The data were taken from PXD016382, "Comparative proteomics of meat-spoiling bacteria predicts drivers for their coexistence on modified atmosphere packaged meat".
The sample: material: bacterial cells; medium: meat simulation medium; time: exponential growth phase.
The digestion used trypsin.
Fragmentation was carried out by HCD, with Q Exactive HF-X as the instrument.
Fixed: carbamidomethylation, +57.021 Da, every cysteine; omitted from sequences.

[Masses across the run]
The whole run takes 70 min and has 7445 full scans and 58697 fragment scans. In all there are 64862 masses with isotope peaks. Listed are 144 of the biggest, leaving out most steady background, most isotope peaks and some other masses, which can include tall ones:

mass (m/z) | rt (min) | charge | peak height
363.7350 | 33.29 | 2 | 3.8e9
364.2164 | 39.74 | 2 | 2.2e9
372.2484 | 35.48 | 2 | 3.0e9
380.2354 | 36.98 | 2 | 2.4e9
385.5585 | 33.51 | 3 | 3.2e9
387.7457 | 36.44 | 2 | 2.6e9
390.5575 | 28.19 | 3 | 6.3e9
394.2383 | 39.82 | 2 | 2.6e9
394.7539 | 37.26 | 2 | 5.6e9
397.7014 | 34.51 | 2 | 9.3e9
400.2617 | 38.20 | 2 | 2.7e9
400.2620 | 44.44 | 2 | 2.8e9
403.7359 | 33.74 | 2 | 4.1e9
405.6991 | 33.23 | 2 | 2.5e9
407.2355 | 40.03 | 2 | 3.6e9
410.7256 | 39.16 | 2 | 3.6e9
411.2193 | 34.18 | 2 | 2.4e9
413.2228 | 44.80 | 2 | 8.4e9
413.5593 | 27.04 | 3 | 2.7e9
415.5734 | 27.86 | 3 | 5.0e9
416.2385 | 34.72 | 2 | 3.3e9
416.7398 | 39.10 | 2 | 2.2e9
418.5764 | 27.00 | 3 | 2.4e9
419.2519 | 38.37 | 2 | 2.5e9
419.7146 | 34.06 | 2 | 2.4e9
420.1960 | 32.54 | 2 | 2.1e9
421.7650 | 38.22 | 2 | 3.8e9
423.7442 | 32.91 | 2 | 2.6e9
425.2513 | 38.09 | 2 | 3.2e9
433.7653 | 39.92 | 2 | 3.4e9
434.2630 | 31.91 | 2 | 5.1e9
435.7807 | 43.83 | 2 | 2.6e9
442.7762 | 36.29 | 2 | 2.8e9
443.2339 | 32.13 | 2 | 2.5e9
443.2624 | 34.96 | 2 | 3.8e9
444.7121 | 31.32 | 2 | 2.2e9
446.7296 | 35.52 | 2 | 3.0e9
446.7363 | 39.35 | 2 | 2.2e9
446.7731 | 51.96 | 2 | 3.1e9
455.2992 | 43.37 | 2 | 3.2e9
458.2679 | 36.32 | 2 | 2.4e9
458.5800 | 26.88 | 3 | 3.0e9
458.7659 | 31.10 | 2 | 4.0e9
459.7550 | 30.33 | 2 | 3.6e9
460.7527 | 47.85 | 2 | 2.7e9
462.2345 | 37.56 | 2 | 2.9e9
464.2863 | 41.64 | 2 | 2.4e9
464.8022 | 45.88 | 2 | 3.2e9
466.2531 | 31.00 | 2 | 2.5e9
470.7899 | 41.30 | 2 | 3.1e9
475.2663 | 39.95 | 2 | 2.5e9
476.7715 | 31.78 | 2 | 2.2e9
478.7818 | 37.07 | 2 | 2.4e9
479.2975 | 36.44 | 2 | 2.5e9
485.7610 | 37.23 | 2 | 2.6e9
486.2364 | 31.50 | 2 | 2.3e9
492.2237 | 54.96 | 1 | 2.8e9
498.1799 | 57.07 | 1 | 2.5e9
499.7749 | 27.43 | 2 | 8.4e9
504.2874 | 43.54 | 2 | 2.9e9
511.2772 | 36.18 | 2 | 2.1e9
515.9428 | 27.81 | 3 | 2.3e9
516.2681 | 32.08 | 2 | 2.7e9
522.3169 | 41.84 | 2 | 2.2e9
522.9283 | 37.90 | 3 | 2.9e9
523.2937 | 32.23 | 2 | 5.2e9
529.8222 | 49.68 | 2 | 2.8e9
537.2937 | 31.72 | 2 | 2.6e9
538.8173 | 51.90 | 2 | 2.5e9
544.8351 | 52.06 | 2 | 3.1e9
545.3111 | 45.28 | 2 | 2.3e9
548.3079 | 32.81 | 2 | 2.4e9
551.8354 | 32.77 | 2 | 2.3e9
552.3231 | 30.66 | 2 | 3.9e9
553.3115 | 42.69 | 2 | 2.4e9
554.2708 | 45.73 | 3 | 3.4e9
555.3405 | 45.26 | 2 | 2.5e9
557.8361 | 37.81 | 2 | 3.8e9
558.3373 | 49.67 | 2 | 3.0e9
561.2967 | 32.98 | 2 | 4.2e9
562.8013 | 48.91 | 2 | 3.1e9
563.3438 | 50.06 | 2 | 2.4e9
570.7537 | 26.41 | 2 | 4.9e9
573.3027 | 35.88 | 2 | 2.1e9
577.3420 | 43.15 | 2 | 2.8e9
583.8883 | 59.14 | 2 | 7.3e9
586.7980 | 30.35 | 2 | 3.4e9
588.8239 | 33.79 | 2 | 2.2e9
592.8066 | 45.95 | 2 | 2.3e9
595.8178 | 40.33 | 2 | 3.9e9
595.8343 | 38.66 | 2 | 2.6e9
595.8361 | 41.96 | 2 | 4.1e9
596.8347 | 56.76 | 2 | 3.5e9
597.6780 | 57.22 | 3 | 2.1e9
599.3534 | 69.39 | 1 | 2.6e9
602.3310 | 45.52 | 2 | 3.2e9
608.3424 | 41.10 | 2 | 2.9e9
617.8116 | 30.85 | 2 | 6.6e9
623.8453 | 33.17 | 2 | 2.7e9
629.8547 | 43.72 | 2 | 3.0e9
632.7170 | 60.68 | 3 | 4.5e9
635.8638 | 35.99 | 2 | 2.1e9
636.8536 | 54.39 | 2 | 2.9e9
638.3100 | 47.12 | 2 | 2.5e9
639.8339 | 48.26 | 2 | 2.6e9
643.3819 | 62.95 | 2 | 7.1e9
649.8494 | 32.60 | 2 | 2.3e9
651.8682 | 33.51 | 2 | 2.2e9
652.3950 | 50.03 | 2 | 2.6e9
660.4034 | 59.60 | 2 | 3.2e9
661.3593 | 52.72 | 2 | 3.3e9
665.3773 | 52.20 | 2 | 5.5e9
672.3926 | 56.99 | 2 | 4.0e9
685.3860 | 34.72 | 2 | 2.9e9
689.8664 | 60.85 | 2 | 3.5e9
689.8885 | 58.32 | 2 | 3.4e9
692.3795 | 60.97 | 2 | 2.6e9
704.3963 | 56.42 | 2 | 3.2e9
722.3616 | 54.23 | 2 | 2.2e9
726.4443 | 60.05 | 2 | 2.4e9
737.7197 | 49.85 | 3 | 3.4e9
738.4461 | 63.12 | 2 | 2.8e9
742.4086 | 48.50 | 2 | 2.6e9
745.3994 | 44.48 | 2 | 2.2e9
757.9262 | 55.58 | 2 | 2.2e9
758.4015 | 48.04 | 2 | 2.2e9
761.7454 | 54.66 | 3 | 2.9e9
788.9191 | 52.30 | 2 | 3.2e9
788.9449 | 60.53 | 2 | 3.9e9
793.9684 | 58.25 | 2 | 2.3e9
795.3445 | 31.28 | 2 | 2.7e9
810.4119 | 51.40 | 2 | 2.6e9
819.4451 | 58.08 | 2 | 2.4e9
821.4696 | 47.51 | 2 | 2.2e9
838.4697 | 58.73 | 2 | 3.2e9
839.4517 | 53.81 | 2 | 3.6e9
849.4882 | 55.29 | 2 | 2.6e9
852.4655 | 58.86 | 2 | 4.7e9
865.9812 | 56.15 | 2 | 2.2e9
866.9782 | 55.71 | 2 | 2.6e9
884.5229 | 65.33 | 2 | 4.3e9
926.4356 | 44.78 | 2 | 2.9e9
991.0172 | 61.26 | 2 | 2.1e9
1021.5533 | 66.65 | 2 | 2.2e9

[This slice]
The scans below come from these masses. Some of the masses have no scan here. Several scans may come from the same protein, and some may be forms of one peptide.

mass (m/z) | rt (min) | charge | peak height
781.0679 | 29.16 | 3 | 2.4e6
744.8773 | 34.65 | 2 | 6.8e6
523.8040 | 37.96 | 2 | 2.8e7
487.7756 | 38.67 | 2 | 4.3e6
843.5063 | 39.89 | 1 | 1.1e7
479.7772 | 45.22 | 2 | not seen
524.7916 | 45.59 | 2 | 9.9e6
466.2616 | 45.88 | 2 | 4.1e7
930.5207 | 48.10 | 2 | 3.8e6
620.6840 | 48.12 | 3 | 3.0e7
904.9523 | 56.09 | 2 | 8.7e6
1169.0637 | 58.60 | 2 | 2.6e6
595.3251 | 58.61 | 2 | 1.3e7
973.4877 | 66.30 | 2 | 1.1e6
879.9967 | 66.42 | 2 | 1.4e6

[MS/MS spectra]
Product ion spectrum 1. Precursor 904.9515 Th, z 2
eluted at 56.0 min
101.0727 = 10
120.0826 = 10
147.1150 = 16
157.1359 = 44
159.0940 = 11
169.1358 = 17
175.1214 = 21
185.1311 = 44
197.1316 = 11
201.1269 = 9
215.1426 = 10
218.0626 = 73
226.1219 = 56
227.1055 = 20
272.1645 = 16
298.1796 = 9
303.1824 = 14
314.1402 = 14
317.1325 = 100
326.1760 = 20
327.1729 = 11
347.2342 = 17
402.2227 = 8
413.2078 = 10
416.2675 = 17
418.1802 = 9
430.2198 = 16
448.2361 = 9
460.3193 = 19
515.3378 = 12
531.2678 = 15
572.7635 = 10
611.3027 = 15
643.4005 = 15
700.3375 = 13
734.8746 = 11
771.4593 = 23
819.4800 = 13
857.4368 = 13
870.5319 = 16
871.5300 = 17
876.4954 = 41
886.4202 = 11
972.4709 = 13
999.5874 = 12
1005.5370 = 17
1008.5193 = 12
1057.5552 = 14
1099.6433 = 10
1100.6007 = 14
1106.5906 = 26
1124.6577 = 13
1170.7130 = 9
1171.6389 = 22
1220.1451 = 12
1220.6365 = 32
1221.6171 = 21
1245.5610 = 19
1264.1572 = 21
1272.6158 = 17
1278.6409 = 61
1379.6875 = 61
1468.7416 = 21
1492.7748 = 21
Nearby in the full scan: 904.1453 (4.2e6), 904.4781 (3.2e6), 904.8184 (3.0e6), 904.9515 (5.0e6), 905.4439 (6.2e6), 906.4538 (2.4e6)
Shortlist:
- GCVLTGDTEGPFDLSIK (99%)
Source protein: DNA repair protein RecO (recO, A0A1D2LHL8)
Labelled peaks: immonium F 120.0826; y1 147.1150; internal LT-18 197.1316; internal LS 201.1269; internal LT 215.1426; b2 218.0626; b3 317.1325; y3 347.2342; a4 402.2227; b4 430.2198; y4 460.3193; b5 531.2678; y7 819.4800; y8 876.4954; y9 1005.5370; y10 1106.5906; y11 1221.6171; y12 1278.6409; y13 1379.6875; y14 1492.7748
Likely interfering peptide: ALSPEVVGEEHYEVATQVQQVLQR (3+, m/z 903.81): y1 175.1214; b2 185.1311; b3 272.1645; y2 303.1824; y3 416.2675; y4 515.3378; y5 643.4005; y6 771.4593; y7 870.5319; y9 1099.6433

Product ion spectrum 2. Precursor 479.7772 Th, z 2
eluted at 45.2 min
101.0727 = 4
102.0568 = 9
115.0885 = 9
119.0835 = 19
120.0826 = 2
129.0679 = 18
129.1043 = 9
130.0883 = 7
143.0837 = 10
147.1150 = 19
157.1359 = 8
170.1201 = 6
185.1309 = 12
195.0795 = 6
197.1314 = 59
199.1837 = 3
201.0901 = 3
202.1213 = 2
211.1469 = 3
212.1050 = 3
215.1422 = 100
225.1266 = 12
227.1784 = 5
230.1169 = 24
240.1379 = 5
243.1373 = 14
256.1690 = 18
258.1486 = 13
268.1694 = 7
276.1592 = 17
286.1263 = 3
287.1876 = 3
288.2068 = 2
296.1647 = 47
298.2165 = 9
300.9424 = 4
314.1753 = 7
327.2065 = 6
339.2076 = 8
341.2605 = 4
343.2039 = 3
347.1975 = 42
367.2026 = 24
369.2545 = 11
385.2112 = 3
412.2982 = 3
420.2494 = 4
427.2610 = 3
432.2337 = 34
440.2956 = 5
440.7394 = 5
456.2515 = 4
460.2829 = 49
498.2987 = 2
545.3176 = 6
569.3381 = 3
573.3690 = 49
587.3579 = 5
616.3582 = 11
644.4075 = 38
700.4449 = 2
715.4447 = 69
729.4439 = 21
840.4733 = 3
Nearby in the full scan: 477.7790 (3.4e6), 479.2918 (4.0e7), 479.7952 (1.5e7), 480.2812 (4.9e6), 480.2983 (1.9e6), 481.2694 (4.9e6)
Shortlist:
- TQLALPGMK (90%)
Source protein: Quinol oxidase subunit 1 (qoxB, A0A2X0QZM3)
Labelled peaks: immonium Q 101.0727; y1-18 129.1043; y1-17 130.0883; y1 147.1150; a2 202.1213; b2-18 212.1050; b2 230.1169; b3 343.2039; y4 432.2337; y5 545.3176; y6 616.3582; y7 729.4439; y8-17 840.4733
Likely interfering peptide: EIAALLAEK (2+, m/z 479.29): b2 243.1373; y2 276.1592; b3 314.1753; y3 347.1975; b4 385.2112; y4 460.2829; b5 498.2987; y5 573.3690; y6 644.4075; y7 715.4447

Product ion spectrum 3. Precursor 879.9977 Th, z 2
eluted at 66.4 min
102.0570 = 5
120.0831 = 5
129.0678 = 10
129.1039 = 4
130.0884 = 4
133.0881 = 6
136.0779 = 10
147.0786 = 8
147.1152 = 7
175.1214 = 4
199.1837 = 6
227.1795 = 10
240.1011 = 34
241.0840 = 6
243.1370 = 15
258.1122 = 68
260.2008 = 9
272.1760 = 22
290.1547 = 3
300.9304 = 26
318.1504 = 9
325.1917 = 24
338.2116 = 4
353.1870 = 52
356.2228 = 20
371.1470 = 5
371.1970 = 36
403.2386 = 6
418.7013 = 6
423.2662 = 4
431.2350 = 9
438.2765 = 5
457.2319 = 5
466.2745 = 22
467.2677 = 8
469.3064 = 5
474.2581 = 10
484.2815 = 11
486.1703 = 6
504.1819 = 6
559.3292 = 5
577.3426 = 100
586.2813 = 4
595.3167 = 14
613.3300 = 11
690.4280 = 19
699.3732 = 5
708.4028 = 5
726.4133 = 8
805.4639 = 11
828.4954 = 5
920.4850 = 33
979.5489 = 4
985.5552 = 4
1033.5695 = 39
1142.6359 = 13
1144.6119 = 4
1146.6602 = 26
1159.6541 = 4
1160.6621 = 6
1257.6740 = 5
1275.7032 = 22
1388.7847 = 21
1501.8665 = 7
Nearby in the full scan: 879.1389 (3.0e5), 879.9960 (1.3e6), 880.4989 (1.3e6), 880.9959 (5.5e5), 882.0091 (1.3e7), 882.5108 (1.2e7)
Shortlist:
- EQILELIDDIPGYIK (90%)
Source protein: AI-2E family transporter (yubA, A0A1D2L8B7)
Labelled peaks: a1 102.0570; y1-18 129.1039; y1-17 130.0884; immonium Y 136.0779; y1 147.1152; internal IL-28 199.1837; internal IL 227.1795; b2-18 240.1011; b2-17 241.0840; internal LE 243.1370; b2 258.1122; y2 260.2008; internal PGY 318.1504; internal ILE-18 338.2116; b3-18 353.1870; internal ILE 356.2228; b3 371.1970; y3 423.2662; internal IPGY 431.2350; b4-18 466.2745; internal ILEL 469.3064; b4 484.2815; y5 577.3426; b5-18 595.3167; b5 613.3300; y6 690.4280; b6-18 708.4028; b6 726.4133; y7 805.4639; y8 920.4850; y9 1033.5695; y10 1146.6602; y11 1275.7032; y12 1388.7847; y13 1501.8665

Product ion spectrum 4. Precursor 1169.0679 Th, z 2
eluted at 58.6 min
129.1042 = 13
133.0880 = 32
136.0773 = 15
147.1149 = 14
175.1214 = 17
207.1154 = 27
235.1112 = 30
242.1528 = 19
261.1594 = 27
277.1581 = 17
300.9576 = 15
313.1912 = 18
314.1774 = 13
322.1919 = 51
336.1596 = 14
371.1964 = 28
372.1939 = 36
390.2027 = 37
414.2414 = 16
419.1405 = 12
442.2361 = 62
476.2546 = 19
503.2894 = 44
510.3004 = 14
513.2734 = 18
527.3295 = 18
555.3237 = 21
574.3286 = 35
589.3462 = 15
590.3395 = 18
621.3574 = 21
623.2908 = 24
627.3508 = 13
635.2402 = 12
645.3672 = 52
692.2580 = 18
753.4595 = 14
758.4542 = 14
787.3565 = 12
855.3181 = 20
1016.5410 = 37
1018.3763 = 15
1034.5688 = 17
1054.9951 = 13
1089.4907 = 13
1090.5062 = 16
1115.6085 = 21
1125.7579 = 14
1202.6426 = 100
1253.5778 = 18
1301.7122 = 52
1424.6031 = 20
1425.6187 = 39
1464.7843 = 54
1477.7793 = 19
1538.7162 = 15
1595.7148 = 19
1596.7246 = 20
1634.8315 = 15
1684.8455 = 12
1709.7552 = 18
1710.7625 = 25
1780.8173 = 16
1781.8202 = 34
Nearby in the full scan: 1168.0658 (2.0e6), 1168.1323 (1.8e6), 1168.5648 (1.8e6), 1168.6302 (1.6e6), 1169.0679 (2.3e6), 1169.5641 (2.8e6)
Shortlist:
- SFTSDDGYYVSVEEIAAIENK (90%)
Source protein: Quinol oxidase subunit 1 (qoxB, A0A2X0QZM3)
Labelled peaks: y1-18 129.1042; immonium Y 136.0773; y1 147.1149; a2 207.1154; b2 235.1112; y2 261.1594; internal EIA 314.1774; b3 336.1596; y3-18 372.1939; y3 390.2027; y4 503.2894; y5 574.3286; y6-18 627.3508; b6-18 635.2402; y6 645.3672; b7-18 692.2580; y7 758.4542; y9 1016.5410; y10 1115.6085; y11 1202.6426; y12 1301.7122; y13 1464.7843

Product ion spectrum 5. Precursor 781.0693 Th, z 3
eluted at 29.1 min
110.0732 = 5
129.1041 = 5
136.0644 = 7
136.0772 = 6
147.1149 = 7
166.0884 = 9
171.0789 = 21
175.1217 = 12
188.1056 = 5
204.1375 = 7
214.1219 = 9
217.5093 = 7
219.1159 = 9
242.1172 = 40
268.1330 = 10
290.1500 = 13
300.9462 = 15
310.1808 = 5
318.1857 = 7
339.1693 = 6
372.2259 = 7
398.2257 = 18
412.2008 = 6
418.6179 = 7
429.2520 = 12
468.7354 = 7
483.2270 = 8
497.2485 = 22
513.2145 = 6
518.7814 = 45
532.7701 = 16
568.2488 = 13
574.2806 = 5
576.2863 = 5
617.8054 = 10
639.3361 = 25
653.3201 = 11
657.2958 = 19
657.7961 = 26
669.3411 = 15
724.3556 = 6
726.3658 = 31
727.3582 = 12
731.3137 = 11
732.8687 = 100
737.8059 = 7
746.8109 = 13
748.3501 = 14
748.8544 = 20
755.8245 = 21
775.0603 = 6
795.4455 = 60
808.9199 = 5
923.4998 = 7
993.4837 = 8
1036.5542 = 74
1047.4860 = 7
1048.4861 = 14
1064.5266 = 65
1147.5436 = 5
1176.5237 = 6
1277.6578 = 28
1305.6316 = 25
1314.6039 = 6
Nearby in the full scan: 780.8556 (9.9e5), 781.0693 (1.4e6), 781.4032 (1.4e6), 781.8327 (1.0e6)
Shortlist: not identified

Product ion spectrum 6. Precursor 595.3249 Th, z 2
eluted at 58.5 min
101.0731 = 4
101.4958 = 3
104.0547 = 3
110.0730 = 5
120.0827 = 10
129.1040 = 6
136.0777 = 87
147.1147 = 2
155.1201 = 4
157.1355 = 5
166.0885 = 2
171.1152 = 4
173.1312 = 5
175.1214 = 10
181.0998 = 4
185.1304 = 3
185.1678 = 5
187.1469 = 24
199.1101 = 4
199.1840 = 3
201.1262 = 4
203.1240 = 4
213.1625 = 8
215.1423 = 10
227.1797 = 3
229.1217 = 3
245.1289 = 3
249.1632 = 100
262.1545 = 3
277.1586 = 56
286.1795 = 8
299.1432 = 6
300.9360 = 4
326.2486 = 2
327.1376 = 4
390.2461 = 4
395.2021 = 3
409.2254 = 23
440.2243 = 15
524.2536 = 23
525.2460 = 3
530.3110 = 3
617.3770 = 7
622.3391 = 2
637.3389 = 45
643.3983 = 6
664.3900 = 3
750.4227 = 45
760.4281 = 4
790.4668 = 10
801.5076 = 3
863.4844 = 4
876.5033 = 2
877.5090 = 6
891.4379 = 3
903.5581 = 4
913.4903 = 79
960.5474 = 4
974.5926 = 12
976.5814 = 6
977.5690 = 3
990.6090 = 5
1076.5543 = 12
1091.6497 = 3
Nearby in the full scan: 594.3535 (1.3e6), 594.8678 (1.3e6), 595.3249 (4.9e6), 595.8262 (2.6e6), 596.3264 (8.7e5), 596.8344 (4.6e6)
Shortlist:
- LYYLLDFSR (99%)
Source protein: DNA repair protein RecO (recO, A0A1D2LHL8)
Labelled peaks: immonium F 120.0827; immonium Y 136.0777; y1 175.1214; internal LL-28 199.1840; internal LD-28 201.1262; internal LL 227.1797; internal LD 229.1217; y2-17 245.1289; a2 249.1632; y2 262.1545; b2 277.1586; internal YY-28 299.1432; internal YY 327.1376; internal YLL 390.2461; y3 409.2254; b3 440.2243; y4 524.2536; y5 637.3389; y6 750.4227; y7 913.4903; y8 1076.5543

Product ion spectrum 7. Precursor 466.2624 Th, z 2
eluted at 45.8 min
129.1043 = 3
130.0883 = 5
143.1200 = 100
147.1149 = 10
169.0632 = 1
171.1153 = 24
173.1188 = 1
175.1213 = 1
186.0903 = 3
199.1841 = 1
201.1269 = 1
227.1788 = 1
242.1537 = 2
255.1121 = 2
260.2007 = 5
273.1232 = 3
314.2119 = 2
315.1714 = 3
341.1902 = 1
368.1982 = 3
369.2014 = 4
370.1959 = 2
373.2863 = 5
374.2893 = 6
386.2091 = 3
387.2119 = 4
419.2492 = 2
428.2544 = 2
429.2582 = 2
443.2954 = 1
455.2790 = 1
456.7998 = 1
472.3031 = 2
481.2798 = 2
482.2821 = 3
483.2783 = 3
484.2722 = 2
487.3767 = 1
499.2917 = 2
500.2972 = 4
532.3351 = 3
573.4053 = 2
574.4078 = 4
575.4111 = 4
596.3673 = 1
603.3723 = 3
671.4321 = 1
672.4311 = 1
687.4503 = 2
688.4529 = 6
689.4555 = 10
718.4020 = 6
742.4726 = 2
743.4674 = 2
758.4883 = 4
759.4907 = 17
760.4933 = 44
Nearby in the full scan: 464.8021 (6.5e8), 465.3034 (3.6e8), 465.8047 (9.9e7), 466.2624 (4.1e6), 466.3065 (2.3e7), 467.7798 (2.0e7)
Shortlist:
- GGVDALMIR (90%)
Source protein: Quinol oxidase subunit 1 (qoxB, A0A2X0QZM3)
Labelled peaks: y1 175.1213; y3 419.2492; y4 532.3351; y5 603.3723; y6 718.4020

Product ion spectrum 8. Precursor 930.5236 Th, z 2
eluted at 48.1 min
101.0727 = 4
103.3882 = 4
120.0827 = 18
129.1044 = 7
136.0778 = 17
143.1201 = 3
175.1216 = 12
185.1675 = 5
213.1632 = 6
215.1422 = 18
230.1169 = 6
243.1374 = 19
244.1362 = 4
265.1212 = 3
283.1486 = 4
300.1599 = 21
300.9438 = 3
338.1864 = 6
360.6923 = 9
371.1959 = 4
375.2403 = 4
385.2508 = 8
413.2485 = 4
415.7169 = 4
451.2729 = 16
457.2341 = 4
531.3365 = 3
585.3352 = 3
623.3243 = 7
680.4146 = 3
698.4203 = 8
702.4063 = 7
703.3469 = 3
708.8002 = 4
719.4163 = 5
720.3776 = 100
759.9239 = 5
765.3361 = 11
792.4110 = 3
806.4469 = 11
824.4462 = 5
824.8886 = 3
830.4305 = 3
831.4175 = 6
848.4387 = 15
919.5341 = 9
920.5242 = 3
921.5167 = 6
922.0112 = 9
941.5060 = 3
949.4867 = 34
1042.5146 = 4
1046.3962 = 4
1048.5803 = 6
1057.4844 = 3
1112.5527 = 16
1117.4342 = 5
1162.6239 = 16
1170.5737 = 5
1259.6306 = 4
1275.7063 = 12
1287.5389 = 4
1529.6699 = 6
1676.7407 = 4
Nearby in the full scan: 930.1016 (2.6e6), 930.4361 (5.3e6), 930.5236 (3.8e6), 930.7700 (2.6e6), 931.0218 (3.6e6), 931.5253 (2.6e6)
Shortlist:
- VLEDKLNELSSTGVLSR (99%)
Source protein: AI-2E family transporter (yubA, A0A1D2L8B7)
Labelled peaks: y1 175.1216; a2 185.1675; b2 213.1632; y3 375.2403; b4 457.2341; y5 531.3365; b5 585.3352; b6-18 680.4146; b6 698.4203; y13^2 702.4063; y7 719.4163; y14^2 759.9239; y8 806.4469; y15^2 824.4462; y9 919.5341; p-18^2 921.5167; p-17^2 922.0112; b8 941.5060; y10 1048.5803; y11 1162.6239; y12 1275.7063

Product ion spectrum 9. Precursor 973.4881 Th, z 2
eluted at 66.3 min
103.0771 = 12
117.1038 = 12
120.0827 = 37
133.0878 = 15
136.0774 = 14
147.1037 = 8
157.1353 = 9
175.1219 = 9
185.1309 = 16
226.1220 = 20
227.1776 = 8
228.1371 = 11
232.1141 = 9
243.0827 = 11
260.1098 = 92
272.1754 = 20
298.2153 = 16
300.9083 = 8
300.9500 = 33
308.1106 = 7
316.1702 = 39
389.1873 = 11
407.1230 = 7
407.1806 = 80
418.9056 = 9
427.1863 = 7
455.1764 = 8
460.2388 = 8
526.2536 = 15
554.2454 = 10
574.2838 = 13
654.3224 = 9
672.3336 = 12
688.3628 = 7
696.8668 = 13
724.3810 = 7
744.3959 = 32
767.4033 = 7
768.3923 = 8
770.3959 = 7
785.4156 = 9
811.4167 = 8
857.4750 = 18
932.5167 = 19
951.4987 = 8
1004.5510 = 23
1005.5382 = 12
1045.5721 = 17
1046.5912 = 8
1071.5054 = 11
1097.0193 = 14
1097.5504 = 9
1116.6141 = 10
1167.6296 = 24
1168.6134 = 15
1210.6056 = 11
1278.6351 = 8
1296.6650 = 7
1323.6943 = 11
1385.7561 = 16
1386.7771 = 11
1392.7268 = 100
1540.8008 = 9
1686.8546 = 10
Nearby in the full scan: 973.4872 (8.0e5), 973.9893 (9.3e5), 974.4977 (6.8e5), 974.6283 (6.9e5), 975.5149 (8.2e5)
Shortlist:
- VCFFPQYFLGLNGMPR (99%)
Source protein: Quinol oxidase subunit 1 (qoxB, A0A2X0QZM3)
Labelled peaks: immonium F 120.0827; immonium Y 136.0774; y1 175.1219; internal PQ 226.1220; internal LN 228.1371; a2 232.1141; b2 260.1098; y2 272.1754; internal CF 308.1106; internal PQY 389.1873; b3 407.1806; y4 460.2388; a4 526.2536; b4 554.2454; y5 574.2838; y12-17^2 688.3628; y12^2 696.8668; y7 744.3959; y13^2 770.3959; y8 857.4750; y9 1004.5510; y11-17 1278.6351; y12 1392.7268; y14 1686.8546

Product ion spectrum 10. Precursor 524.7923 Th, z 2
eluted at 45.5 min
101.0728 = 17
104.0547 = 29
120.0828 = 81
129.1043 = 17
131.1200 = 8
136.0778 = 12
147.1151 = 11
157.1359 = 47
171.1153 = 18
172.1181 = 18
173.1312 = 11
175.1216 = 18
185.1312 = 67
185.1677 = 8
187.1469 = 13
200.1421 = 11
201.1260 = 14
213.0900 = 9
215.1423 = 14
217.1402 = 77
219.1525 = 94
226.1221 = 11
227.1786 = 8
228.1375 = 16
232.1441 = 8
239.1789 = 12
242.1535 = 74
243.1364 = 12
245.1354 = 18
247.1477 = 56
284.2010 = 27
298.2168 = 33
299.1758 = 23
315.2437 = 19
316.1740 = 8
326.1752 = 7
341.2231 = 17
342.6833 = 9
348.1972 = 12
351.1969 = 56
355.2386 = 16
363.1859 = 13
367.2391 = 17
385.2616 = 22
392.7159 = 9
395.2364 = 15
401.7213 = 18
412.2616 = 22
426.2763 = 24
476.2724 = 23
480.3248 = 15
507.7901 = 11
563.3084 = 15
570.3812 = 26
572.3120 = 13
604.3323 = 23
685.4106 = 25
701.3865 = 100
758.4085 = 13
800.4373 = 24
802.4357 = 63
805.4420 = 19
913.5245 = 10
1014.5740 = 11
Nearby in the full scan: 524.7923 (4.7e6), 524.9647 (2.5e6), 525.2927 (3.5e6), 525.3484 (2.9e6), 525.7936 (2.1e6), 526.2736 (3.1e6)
Shortlist:
- FVTPQIMGR (99%)
Source protein: AI-2E family transporter (yubA, A0A1D2L8B7)
Labelled peaks: immonium Q 101.0728; immonium M 104.0547; immonium F 120.0828; y1 175.1216; a2 219.1525; y2 232.1441; b2 247.1477; y6-17^2 342.6833; b3 348.1972; y6^2 351.1969; y3 363.1859; y7-18^2 392.7159; y7^2 401.7213; y4 476.2724; y5 604.3323; y6 701.3865; y7 802.4357

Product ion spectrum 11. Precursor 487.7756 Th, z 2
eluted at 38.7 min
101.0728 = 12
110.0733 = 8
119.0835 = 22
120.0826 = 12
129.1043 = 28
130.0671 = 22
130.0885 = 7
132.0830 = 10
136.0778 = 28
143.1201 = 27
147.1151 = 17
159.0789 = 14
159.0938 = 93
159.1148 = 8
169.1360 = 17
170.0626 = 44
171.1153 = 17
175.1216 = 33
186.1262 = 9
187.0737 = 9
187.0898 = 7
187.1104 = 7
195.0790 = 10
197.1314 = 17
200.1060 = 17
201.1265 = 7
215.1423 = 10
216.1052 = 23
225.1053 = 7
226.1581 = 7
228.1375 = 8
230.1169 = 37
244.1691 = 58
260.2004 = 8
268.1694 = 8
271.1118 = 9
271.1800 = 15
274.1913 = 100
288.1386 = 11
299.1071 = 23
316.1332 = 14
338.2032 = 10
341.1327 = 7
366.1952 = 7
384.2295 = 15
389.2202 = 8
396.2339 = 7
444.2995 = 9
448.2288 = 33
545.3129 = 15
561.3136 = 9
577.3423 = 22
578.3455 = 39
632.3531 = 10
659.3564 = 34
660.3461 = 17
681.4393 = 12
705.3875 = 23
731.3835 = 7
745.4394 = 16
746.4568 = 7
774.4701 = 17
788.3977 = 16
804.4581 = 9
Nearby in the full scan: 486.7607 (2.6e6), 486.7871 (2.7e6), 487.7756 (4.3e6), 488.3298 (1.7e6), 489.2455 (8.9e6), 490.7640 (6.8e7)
Relative to scan 2, this peptide measures about 16.00 Da heavier. The peaks in common include that scan's b2 and y1. Shifted by that mass: scan 2's y4 to 448.2288, y5 to 561.3136, y6 to 632.3531, y7 to 745.4394.
Shortlist:
- TQLALPGM(+15.99)K (90%)
Source protein: Quinol oxidase subunit 1 (qoxB, A0A2X0QZM3)
Labelled peaks: immonium Q 101.0728; y1-18 129.1043; y1-17 130.0885; y1 147.1151; y4-17^2 216.1052; b2 230.1169; y4-64 384.2295; b4-18 396.2339; y4 448.2288; y5 561.3136; y6 632.3531; y7-64 681.4393; y7 745.4394

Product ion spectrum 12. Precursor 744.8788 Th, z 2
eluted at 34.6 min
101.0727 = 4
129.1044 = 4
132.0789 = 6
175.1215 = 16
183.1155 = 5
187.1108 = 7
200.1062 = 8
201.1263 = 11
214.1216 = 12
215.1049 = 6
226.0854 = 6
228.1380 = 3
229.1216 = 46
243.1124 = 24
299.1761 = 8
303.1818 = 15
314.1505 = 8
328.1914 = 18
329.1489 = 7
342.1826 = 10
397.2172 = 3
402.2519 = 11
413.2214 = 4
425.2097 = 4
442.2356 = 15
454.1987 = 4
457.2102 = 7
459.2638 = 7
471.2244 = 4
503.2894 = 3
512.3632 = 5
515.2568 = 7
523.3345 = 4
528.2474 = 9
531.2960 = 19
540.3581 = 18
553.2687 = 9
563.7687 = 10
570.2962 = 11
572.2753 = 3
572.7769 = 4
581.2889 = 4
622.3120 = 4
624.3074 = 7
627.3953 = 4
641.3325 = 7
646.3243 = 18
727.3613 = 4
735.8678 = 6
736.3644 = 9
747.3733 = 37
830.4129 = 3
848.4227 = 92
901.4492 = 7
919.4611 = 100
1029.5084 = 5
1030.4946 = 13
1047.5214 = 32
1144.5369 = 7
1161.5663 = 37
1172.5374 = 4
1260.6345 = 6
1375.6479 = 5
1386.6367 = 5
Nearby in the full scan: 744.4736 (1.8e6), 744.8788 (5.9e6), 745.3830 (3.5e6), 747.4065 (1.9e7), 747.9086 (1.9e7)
Shortlist:
- IDVNQATTDEVQR (99%)
Source protein: DNA repair protein RecO (recO, A0A1D2LHL8)
Labelled peaks: immonium Q 101.0727; y1 175.1215; internal DV-28 187.1108; internal QA 200.1062; a2 201.1263; internal VN 214.1216; internal DV 215.1049; internal VQ 228.1380; b2 229.1216; internal NQ 243.1124; y2 303.1818; internal NQA 314.1505; b3 328.1914; internal DVN 329.1489; internal VNQ 342.1826; y3 402.2519; internal VNQA 413.2214; b4-17 425.2097; b4 442.2356; internal DVNQ 457.2102; y9-18^2 515.2568; y4 531.2960; b5-17 553.2687; b5 570.2962; y10-18^2 572.2753; y10-17^2 572.7769; y10^2 581.2889; y11-17^2 622.3120; b6-17 624.3074; b6 641.3325; y5 646.3243; p-18^2 735.8678; p-17^2 736.3644; y6 747.3733; y7-18 830.4129; y7 848.4227; y8-18 901.4492; y8 919.4611; y9-18 1029.5084; y9-17 1030.4946; y9 1047.5214; y10-17 1144.5369; y10 1161.5663; y11 1260.6345

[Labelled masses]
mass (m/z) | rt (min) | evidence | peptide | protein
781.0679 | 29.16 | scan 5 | no label | -
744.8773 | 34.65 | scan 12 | IDVNQATTDEVQR | recO
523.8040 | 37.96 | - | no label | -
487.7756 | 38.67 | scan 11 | TQLALPGM(+15.99)K | qoxB
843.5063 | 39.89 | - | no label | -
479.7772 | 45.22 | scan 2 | TQLALPGMK | qoxB
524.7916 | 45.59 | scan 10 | FVTPQIMGR | yubA
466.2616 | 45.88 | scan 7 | GGVDALMIR | qoxB
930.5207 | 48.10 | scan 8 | VLEDKLNELSSTGVLSR | yubA
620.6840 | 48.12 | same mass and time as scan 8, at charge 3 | VLEDKLNELSSTGVLSR | yubA
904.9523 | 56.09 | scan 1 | GCVLTGDTEGPFDLSIK | recO
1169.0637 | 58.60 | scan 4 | SFTSDDGYYVSVEEIAAIENK | qoxB
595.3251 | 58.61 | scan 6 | LYYLLDFSR | recO
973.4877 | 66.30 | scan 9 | VCFFPQYFLGLNGMPR | qoxB
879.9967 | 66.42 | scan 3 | EQILELIDDIPGYIK | yubA

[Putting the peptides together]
- Scans 1, 6 and 12: 3 peptides of DNA repair protein RecO (recO, A0A1D2LHL8). These scans cover residues 150-166, 195-203 and 207-219 of its 257 residues.
- Scans 2, 4, 7, 9 and 11: 4 peptides of Quinol oxidase subunit 1 (qoxB, A0A2X0QZM3). These scans cover residues 74-91, 465-480 and 630-650 of its 663 residues.
- Scans 3, 8 and 10: 3 peptides of AI-2E family transporter (yubA, A0A1D2L8B7). These scans cover residues 108-139 and 313-321 of its 380 residues.